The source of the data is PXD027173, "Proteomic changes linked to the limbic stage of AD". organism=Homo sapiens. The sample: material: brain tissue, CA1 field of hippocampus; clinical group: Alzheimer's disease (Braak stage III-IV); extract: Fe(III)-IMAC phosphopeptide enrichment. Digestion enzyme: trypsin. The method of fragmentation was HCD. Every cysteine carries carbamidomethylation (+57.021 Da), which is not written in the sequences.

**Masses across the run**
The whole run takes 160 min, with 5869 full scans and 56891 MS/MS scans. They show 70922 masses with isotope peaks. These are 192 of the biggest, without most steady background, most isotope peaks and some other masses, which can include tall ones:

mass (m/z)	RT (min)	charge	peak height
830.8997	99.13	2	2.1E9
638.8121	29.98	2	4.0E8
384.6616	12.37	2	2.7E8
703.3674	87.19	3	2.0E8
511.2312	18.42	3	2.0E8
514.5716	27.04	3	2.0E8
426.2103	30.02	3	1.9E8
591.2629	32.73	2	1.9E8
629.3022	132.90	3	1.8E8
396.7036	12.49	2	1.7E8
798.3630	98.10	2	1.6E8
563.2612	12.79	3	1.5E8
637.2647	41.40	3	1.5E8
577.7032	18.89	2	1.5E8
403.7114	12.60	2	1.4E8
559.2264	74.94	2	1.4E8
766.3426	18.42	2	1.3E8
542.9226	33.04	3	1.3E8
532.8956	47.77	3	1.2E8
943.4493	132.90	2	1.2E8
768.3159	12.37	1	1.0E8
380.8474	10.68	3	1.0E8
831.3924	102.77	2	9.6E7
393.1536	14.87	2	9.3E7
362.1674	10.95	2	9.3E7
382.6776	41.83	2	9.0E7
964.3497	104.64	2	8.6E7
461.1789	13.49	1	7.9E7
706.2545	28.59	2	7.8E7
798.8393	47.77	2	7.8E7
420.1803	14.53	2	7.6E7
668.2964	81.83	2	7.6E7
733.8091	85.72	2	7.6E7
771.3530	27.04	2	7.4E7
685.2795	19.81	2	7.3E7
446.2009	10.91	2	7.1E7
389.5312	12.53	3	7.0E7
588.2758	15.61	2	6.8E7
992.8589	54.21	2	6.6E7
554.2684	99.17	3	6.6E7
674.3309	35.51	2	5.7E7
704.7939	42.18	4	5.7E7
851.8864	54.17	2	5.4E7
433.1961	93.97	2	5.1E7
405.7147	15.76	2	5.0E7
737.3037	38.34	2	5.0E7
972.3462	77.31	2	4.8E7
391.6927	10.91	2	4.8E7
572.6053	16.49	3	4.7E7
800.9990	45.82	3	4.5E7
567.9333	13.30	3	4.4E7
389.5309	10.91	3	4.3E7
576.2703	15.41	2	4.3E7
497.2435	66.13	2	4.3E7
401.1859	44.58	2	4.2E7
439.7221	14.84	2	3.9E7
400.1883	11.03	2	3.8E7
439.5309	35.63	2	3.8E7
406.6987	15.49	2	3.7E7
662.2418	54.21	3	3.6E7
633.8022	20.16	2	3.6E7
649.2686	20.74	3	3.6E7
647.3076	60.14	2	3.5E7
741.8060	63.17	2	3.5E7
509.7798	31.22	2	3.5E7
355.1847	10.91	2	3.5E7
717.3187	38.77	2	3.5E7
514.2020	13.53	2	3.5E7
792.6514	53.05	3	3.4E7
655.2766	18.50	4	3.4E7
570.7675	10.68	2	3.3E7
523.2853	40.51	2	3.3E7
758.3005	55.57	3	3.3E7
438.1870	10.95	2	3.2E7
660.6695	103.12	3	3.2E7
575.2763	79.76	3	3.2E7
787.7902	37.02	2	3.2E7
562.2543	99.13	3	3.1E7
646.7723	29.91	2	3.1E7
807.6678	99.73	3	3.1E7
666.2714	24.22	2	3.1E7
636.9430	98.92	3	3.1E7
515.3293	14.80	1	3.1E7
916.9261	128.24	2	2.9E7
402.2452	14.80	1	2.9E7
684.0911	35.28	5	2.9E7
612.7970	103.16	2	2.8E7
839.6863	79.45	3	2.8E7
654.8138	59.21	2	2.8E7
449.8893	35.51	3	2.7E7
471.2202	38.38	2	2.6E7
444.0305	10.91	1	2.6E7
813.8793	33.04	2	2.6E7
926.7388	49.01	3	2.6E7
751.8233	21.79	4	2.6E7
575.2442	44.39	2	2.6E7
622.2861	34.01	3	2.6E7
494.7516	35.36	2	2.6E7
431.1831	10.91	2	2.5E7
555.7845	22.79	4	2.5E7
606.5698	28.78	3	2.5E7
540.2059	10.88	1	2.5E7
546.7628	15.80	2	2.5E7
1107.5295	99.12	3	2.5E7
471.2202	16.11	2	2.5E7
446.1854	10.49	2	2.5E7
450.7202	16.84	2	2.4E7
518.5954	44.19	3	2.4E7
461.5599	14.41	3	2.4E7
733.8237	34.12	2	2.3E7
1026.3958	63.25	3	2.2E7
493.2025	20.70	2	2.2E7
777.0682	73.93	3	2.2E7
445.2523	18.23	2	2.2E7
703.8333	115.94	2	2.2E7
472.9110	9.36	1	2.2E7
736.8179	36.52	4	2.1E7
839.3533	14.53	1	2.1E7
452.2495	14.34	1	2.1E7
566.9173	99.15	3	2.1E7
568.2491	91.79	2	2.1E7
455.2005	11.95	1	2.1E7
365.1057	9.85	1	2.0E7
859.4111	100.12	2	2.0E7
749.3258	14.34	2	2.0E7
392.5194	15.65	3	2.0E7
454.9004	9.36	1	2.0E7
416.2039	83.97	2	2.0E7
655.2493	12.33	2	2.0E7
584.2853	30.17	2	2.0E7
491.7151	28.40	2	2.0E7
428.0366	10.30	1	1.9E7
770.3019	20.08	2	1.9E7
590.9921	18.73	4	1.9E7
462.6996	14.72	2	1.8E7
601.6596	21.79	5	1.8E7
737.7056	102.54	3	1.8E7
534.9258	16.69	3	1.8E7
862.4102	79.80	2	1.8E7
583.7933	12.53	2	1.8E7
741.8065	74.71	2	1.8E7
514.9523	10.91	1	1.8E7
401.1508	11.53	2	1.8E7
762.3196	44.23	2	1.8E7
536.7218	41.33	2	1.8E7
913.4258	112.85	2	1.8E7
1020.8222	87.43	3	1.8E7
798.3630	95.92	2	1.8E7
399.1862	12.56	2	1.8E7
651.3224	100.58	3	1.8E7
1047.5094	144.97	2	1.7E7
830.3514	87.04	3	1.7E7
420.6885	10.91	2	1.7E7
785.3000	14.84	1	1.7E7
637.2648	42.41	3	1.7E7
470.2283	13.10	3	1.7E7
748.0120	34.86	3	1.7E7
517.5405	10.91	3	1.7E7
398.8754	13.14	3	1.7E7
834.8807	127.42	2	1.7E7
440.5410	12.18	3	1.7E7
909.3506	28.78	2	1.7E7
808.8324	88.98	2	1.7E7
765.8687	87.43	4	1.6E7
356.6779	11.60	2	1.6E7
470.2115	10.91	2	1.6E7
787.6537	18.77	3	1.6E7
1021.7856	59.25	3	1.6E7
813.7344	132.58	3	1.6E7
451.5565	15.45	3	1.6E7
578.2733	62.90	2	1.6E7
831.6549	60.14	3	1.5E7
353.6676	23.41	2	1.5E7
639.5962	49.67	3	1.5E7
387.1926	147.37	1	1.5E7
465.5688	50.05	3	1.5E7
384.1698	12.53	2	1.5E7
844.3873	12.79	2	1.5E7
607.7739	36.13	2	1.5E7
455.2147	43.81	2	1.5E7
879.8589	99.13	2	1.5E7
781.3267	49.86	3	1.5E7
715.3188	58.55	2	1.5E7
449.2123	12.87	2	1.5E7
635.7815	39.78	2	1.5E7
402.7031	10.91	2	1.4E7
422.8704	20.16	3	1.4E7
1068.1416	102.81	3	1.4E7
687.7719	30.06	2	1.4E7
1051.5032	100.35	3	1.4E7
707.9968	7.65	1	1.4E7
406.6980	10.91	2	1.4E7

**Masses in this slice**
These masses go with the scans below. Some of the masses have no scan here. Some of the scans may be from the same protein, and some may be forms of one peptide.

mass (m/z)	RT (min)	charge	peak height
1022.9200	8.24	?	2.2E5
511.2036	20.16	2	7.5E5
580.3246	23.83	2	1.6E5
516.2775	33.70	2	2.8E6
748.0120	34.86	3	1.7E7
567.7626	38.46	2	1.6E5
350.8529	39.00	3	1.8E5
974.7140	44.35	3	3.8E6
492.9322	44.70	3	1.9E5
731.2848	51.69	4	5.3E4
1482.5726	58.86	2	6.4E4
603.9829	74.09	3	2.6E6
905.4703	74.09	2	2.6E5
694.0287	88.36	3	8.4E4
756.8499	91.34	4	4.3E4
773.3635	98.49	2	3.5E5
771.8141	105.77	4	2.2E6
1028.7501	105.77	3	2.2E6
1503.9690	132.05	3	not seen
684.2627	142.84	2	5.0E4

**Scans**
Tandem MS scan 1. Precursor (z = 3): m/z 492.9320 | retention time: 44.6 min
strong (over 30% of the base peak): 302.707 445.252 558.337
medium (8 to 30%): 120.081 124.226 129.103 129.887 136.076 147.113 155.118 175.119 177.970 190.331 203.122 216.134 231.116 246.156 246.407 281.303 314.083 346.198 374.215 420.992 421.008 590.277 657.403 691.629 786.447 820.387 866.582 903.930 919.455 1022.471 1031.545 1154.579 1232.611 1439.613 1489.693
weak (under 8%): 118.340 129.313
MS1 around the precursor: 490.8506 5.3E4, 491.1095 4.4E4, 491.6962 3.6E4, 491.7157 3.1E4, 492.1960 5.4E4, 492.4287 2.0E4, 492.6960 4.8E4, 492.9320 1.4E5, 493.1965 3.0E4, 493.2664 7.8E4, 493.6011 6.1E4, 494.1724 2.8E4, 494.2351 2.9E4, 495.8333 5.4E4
Candidates, best first:
1) VMSKSSAEVIAQAR, confident
Source protein: Dihydropyrimidinase-related protein 2 (DPYSL2, Q16555)
Assigned peaks: 175.119 is y1, 246.156 is y2, 374.215 is y3, 445.252 is y4, 558.337 is y5, 657.403 is y6, 786.447 is y7, 1031.545 is y10, 231.116 is b2, 820.387 is b8, 919.455 is b9, 203.122 is a2, 216.134 is internal-SK

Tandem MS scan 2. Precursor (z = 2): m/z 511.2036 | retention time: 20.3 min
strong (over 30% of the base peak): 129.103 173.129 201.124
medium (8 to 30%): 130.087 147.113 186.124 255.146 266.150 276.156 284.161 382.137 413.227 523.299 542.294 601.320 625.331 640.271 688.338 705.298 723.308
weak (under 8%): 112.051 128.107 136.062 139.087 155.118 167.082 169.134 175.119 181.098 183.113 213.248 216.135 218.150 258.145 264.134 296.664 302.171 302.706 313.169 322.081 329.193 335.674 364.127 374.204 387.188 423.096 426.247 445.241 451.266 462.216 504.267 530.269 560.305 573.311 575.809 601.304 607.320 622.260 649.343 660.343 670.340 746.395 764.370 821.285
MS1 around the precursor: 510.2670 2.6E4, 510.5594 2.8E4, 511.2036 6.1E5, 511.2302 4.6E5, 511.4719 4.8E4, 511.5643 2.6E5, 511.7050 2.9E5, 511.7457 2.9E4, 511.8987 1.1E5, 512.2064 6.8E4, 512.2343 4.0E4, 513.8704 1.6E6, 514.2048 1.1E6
Candidates, best first:
1) TVT[Phospho]PAS[Phospho]SAK, leaning
2) TVT[Phospho]PASS[Phospho]AK, doubtful
Source protein: Dihydropyrimidinase-related protein 2 (DPYSL2, Q16555)
Assigned peaks (top candidate): 147.113 is y1, 218.150 is y2, 640.271 is y6, 821.285 is y7, 201.124 is b2, 382.137 is b3, 129.103 is y1-H2O, 130.087 is y1-NH3, 374.204 is y4-H3PO4, 445.241 is y5-H3PO4, 542.294 is y6-H3PO4, 622.260 is y6-H2O, 723.308 is y7-H3PO4, 183.113 is b2-H2O, 284.161 is b3-H3PO4, 364.127 is b3-H2O, 173.129 is a2, 462.216 is prec-H3PO4(2+)

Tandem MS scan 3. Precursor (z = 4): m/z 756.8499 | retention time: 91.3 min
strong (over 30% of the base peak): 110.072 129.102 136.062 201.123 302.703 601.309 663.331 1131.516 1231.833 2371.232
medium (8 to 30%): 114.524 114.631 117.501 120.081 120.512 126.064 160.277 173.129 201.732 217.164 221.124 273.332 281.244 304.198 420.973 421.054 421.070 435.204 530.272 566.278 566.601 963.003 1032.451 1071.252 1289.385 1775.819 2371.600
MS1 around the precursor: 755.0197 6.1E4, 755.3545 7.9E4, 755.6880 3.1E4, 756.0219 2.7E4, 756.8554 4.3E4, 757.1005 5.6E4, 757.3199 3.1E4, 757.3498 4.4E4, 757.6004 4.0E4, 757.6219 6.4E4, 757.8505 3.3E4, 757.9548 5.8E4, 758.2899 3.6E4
Candidates, best first:
1) RFPEAPSCSVSISHVGPIADSS[Phospho]PASSSSK, doubtful
2) RFPEAPSCSVSISHVGPIADS[Phospho]SPASSSSK, doubtful
3) RFPEAPSCSVSIS[Phospho]HVGPIADSSPASSSSK, doubtful
4) RFPEAPSCSVS[Phospho]ISHVGPIADSSPASSSSK, doubtful
Source protein: PHD finger protein 24 (PHF24, Q9UPV7), if the peptide is right
Assigned peaks (top candidate): 566.278 is y6, 663.331 is y7, 530.272 is b4, 601.309 is b5, 1032.451 is b9, 1131.516 is b10, 129.102 is y1-H2O, 110.072 is immonium H, 120.081 is immonium F

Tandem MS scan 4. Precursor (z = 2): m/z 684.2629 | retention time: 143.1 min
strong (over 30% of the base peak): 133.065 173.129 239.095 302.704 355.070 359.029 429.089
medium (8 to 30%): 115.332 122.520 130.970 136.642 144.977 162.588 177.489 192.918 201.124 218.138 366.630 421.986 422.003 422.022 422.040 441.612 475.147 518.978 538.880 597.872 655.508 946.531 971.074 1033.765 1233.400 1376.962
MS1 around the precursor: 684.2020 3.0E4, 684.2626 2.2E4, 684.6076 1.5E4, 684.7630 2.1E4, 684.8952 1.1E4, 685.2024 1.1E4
Candidates, best first: unknown

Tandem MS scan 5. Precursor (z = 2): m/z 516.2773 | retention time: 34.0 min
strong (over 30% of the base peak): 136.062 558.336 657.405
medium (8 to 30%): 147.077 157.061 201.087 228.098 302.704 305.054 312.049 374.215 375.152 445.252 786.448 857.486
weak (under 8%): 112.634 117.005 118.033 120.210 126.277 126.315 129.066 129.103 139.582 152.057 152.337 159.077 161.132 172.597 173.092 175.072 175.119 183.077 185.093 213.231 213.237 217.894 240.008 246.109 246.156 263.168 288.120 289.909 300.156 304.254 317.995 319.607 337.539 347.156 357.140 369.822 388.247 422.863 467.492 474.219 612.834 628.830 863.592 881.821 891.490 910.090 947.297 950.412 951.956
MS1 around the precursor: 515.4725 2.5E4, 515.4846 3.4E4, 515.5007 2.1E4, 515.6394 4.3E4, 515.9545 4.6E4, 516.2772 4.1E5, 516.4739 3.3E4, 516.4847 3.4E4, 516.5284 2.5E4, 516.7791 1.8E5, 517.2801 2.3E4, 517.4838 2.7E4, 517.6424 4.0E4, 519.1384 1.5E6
Relative to scan 1, the neutral mass is about 445.23 Da lighter. The peaks in common include scan 1's y1, y2, y3, y4, y5, y6 and y7. Shifted by that mass: that scan's b8 to 375.152 (b4 here), b9 to 474.219 (b5 here).
Candidates, best first:
1) SSAEVIAQAR, confident
Source protein: Dihydropyrimidinase-related protein 2 (DPYSL2, Q16555)
Assigned peaks: 175.119 is y1, 246.156 is y2, 374.215 is y3, 445.252 is y4, 558.336 is y5, 657.405 is y6, 786.448 is y7, 857.486 is y8, 175.072 is b2, 246.109 is b3, 375.152 is b4, 474.219 is b5, 157.061 is b2-H2O, 228.098 is b3-H2O, 357.140 is b4-H2O, 147.077 is a2, 347.156 is a4, 159.077 is internal-SA, 173.092 is internal-AE-CO, 183.077 is internal-AE-H2O, 201.087 is internal-AE, 288.120 is internal-SAE, 300.156 is internal-AEV

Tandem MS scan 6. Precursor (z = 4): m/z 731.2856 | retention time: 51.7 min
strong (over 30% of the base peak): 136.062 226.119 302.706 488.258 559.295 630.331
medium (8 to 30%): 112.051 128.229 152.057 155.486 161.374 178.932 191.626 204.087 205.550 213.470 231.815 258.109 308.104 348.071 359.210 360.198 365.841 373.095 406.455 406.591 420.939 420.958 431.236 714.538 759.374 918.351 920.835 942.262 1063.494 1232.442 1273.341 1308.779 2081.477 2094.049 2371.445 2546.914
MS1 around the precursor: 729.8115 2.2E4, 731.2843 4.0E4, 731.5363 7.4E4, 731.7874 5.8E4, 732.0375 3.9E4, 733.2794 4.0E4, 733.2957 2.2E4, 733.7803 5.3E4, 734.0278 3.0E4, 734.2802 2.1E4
Candidates, best first:
1) TTES[Phospho]GSDSES[Phospho]KPDQEAEPQEAAGAQGR, doubtful
2) TTES[Phospho]GSDS[Phospho]ESKPDQEAEPQEAAGAQGR, doubtful
3) T[Phospho]TESGSDSES[Phospho]KPDQEAEPQEAAGAQGR, doubtful
4) TTES[Phospho]GS[Phospho]DSESKPDQEAEPQEAAGAQGR, doubtful
Source protein: Band 4.1-like protein 3 (EPB41L3, Q9Y2J2), if the peptide is right
Assigned peaks (top candidate): 360.198 is y3, 431.236 is y4, 488.258 is y5, 559.295 is y6, 630.331 is y7, 759.374 is y8, 920.835 is b17-H3PO4(2+)

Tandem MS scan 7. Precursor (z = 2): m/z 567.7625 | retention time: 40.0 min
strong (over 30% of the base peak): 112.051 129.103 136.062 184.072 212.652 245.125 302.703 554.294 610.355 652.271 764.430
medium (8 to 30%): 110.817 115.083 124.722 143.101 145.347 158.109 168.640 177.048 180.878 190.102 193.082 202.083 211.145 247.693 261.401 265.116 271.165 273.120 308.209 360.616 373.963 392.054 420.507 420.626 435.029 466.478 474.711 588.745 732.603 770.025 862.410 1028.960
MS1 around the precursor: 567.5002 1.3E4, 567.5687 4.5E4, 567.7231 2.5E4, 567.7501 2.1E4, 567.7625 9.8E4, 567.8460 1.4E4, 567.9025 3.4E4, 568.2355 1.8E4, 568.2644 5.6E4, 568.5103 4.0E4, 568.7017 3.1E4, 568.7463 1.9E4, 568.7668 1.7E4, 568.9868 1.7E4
Candidates, best first:
1) GSGAPLPPSGS[Phospho]K, leaning
2) GSGAPLPPS[Phospho]GSK, doubtful
Source protein: Vesicular inhibitory amino acid transporter (SLC32A1, Q9H598)
Assigned peaks (top candidate): 652.271 is y6, 862.410 is y8, 202.083 is b3, 273.120 is b4, 129.103 is y1-H2O, 554.294 is y6-H3PO4, 764.430 is y8-H3PO4, 184.072 is b3-H2O, 245.125 is a4

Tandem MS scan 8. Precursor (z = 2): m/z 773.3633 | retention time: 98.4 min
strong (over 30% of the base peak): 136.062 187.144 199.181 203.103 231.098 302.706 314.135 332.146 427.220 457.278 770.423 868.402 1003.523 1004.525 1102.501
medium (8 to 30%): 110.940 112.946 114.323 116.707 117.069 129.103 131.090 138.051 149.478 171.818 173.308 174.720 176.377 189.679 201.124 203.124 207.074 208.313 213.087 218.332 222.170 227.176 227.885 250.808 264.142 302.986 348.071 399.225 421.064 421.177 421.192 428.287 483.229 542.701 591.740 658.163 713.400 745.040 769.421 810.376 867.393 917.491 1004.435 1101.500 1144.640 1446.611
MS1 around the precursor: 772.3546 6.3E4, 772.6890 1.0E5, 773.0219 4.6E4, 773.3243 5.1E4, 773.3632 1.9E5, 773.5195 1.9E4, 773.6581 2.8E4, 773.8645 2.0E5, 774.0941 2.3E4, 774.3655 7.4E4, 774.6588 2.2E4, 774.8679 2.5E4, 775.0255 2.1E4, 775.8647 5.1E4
Candidates, best first:
1) TETISFGSVS[Phospho]PGGVK, leaning
2) TETISFGS[Phospho]VSPGGVK, doubtful
Source protein: Band 4.1-like protein 3 (EPB41L3, Q9Y2J2)
Assigned peaks (top candidate): 457.278 is y5, 810.376 is y8, 867.393 is y9, 1101.500 is y11, 231.098 is b2, 332.146 is b3, 129.103 is y1-H2O, 769.421 is y9-H3PO4, 1003.523 is y11-H3PO4, 213.087 is b2-H2O, 314.135 is b3-H2O, 427.220 is b4-H2O, 203.103 is a2

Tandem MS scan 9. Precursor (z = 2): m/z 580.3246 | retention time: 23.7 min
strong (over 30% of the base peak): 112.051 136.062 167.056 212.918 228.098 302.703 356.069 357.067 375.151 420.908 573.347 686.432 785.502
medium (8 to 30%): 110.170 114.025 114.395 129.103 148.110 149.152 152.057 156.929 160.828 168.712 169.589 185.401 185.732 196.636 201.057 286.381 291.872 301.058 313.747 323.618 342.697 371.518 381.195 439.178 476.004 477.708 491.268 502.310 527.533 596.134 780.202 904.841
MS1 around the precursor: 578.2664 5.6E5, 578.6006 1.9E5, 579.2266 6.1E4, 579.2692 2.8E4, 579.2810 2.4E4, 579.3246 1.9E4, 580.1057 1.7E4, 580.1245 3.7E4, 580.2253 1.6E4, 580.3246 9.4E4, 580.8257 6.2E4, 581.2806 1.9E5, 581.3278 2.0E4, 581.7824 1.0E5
Relative to scan 5, this peptide measures about 128.09 Da heavier. The peaks in common include scan 5's b4. Moved by the same mass: that scan's y3 to 502.310 (y4 here), y4 to 573.347 (y5 here), y5 to 686.432 (y6 here), y6 to 785.502 (y7 here).
Candidates, best first:
1) SSAEVIAQARK, fairly confident
Source protein: Dihydropyrimidinase-related protein 2 (DPYSL2, Q16555)
Assigned peaks: 502.310 is y4, 573.347 is y5, 686.432 is y6, 785.502 is y7, 375.151 is b4, 129.103 is y1-H2O, 228.098 is b3-H2O

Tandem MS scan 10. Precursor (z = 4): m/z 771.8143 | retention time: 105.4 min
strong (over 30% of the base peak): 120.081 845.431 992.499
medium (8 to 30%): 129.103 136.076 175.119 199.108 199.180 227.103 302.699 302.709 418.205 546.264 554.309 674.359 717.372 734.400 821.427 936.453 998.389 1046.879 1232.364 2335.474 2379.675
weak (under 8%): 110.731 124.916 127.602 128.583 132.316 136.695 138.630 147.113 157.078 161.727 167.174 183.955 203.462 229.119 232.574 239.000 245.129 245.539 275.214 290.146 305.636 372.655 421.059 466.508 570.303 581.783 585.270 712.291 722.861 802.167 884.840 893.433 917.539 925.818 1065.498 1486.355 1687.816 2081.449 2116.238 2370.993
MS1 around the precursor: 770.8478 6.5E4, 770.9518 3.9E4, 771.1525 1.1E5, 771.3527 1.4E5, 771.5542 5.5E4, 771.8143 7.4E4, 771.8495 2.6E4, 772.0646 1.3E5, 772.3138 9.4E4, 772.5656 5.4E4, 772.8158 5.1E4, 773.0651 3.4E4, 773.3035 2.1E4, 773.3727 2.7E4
Candidates, best first:
1) FGIHVYQFPECDS[Phospho]DEDEDFKQQDR, confident
Source protein: Septin-5 (SEPTIN5, Q99719)
Assigned peaks: 175.119 is y1, 290.146 is y2, 418.205 is y3, 546.264 is y4, 674.359 is y5, 821.427 is y6, 936.453 is y7, 1065.498 is y8, 1046.879 is y16(2+), 554.309 is b5, 717.372 is b6, 845.431 is b7, 992.499 is b8, 884.840 is y14-H3PO4(2+), 199.108 is internal-PE-CO, 227.103 is internal-PE, 245.129 is internal-FP, 120.081 is immonium F, 136.076 is immonium Y

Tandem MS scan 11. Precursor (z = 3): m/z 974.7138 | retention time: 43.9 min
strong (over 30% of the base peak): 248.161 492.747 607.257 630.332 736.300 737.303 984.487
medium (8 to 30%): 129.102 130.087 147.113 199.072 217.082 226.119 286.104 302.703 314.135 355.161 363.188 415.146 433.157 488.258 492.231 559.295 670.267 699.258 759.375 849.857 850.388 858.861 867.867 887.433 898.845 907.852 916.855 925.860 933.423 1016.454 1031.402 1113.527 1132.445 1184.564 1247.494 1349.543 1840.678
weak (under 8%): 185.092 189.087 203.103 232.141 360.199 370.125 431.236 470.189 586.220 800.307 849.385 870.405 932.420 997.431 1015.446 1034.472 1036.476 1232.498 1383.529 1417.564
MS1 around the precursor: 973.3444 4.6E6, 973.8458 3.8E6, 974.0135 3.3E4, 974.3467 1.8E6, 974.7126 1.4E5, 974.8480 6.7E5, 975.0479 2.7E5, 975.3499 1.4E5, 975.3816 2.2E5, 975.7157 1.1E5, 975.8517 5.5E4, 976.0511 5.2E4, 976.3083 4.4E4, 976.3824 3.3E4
Candidates, best first:
1) TTESGS[Phospho]DSES[Phospho]KPDQEAEPQEAAGAQGR, doubtful
2) TTESGS[Phospho]DS[Phospho]ESKPDQEAEPQEAAGAQGR, doubtful
3) TTES[Phospho]GSDSES[Phospho]KPDQEAEPQEAAGAQGR, doubtful
4) TTES[Phospho]GSDS[Phospho]ESKPDQEAEPQEAAGAQGR, doubtful
Source protein: Band 4.1-like protein 3 (EPB41L3, Q9Y2J2), if the peptide is right
Assigned peaks (top candidate): 232.141 is y2, 360.199 is y3, 431.236 is y4, 488.258 is y5, 559.295 is y6, 630.332 is y7, 759.375 is y8, 887.433 is y9, 984.487 is y10, 492.747 is y10(2+), 1113.527 is y11, 1184.564 is y12, 203.103 is b2, 870.405 is y9-NH3, 185.092 is b2-H2O, 314.135 is b3-H2O, 1840.678 is b17-H3PO4, 355.161 is internal-EPQ, 470.189 is internal-PDQE, 670.267 is internal-PDQEAE

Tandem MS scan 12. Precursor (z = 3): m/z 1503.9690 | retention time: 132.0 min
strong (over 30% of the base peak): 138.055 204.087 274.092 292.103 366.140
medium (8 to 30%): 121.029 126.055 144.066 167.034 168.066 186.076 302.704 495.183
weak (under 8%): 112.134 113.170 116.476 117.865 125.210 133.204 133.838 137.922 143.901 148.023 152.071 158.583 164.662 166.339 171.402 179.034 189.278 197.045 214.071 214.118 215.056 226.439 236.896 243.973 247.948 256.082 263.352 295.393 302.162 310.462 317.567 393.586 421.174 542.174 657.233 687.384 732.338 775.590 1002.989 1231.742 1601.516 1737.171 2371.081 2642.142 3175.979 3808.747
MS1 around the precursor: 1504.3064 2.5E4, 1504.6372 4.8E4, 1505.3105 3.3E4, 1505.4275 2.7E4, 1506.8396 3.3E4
Candidates, best first: unassigned

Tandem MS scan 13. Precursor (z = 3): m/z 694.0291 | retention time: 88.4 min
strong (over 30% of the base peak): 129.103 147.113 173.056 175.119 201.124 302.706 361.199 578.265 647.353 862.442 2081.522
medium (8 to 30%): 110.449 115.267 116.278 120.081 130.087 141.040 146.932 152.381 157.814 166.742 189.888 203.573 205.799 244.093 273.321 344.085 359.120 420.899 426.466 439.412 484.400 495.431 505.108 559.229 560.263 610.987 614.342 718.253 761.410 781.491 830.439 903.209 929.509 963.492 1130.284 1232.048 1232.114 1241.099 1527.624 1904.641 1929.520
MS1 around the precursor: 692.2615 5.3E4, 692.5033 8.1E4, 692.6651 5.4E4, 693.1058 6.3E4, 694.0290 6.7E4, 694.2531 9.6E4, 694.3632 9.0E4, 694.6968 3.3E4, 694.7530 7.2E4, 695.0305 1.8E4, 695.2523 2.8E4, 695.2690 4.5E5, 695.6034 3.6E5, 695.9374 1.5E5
Candidates, best first:
1) KPTEFIGGVTSTSQSWVQK, fairly confident
Source protein: Band 4.1-like protein 3 (EPB41L3, Q9Y2J2)
Assigned peaks: 147.113 is y1, 647.353 is y5, 862.442 is y7, 963.492 is y8, 830.439 is b8, 929.509 is b9, 129.103 is y1-H2O, 130.087 is y1-NH3, 120.081 is immonium F

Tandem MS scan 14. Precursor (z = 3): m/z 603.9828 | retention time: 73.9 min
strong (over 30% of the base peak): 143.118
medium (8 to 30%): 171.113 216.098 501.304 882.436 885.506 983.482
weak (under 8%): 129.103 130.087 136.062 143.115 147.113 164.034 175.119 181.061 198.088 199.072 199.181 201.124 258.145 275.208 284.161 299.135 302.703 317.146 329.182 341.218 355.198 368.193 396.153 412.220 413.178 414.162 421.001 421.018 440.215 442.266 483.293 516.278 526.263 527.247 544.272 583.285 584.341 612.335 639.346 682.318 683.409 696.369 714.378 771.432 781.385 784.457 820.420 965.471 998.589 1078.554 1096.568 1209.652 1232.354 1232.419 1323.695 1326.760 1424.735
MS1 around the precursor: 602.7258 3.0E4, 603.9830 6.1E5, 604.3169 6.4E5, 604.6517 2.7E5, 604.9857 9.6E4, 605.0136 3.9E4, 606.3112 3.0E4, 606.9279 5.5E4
Candidates, best first:
1) GISQTNLITTVT[Phospho]PEKK, confident
Source protein: Band 4.1-like protein 3 (EPB41L3, Q9Y2J2)
Assigned peaks: 147.113 is y1, 275.208 is y2, 501.304 is y4, 682.318 is y5, 781.385 is y6, 882.436 is y7, 983.482 is y8, 1096.568 is y9, 1209.652 is y10, 1323.695 is y11, 1424.735 is y12, 820.420 is y14(2+), 171.113 is b2, 258.145 is b3, 714.378 is b7, 129.103 is y1-H2O, 130.087 is y1-NH3, 483.293 is y4-H2O, 584.341 is y5-H3PO4, 683.409 is y6-H3PO4, 784.457 is y7-H3PO4, 885.506 is y8-H3PO4, 965.471 is y8-H2O, 998.589 is y9-H3PO4, 1078.554 is y9-H2O, 1326.760 is y12-H3PO4, 771.432 is y14-H3PO4(2+), 368.193 is b4-H2O, 583.285 is b6-H2O, 696.369 is b7-H2O, 143.118 is a2, 198.088 is internal-SQ-H2O, 201.124 is internal-IS, 216.098 is internal-SQ, 299.135 is internal-SQT-H2O, 317.146 is internal-SQT, 329.182 is internal-ISQ, 341.218 is internal-NLI, 355.198 is internal-PEK, 442.266 is internal-TNLI

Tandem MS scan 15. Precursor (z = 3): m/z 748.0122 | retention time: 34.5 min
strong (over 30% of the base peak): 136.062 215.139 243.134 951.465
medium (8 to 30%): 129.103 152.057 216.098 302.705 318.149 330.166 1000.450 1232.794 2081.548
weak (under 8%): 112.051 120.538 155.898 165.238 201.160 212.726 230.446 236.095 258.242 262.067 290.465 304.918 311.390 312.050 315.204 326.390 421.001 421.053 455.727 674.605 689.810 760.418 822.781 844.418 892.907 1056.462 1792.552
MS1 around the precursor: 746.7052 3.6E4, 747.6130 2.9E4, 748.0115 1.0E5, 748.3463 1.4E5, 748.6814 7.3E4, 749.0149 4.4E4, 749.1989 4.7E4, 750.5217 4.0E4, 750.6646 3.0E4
Candidates, best first:
1) IESQTQEEVRDS[Phospho]KENIEK, tentative
2) IESQT[Phospho]QEEVRDSKENIEK, doubtful
Source protein: Secretogranin-2 (SCG2, P13521), if the peptide is right
Assigned peaks (top candidate): 760.418 is y6, 892.907 is y14(2+), 1000.450 is y16(2+), 243.134 is b2, 330.166 is b3, 129.103 is y1-H2O, 951.465 is y16-H3PO4(2+), 1056.462 is y17-NH3(2+), 215.139 is a2, 216.098 is internal-SQ

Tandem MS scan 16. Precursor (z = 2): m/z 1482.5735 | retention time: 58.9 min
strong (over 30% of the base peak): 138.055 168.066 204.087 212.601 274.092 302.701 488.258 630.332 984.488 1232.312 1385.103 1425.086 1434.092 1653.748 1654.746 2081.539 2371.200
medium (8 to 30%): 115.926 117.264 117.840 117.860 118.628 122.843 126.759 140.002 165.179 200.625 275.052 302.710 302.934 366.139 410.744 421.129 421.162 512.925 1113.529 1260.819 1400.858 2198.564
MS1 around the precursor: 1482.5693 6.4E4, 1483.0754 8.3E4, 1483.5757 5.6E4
Candidates, best first: unknown

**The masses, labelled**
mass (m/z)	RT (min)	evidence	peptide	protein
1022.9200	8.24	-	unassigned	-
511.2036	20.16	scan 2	TVT[Phospho]PAS[Phospho]SAK (site uncertain)	DPYSL2
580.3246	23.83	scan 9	SSAEVIAQARK	DPYSL2
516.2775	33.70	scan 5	SSAEVIAQAR	DPYSL2
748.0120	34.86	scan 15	IESQTQEEVRDS[Phospho]KENIEK (only a guess)	SCG2, if the peptide is right
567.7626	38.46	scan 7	GSGAPLPPSGS[Phospho]K (site uncertain)	SLC32A1
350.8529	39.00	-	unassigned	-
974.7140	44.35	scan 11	TTESGS[Phospho]DSES[Phospho]KPDQEAEPQEAAGAQGR (only a guess)	EPB41L3, if the peptide is right
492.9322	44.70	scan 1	VMSKSSAEVIAQAR	DPYSL2
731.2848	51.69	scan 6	TTES[Phospho]GSDSES[Phospho]KPDQEAEPQEAAGAQGR (only a guess)	EPB41L3, if the peptide is right
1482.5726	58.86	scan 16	unassigned	-
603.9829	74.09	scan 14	GISQTNLITTVT[Phospho]PEKK	EPB41L3
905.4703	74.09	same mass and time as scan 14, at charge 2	GISQTNLITTVT[Phospho]PEKK	EPB41L3
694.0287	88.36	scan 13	KPTEFIGGVTSTSQSWVQK	EPB41L3
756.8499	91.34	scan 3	RFPEAPSCSVSISHVGPIADSS[Phospho]PASSSSK (only a guess)	PHF24, if the peptide is right
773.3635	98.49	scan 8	TETISFGSVS[Phospho]PGGVK (site uncertain)	EPB41L3
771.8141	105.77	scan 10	FGIHVYQFPECDS[Phospho]DEDEDFKQQDR	SEPTIN5
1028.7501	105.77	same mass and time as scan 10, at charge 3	FGIHVYQFPECDS[Phospho]DEDEDFKQQDR	SEPTIN5
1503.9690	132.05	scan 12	unassigned	-
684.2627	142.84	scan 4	unassigned	-

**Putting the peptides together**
- Scans 1, 2, 5 and 9: 4 peptides of Dihydropyrimidinase-related protein 2 (DPYSL2, Q16555). These scans cover residues 255-269 and 512-520 of its 572 residues.
- Scans 8, 13 and 14: 3 peptides of Band 4.1-like protein 3 (EPB41L3, Q9Y2J2). These scans cover residues 458-473, 807-825 and 953-967 of its 1087 residues. Scans 6 and 11 may belong here too.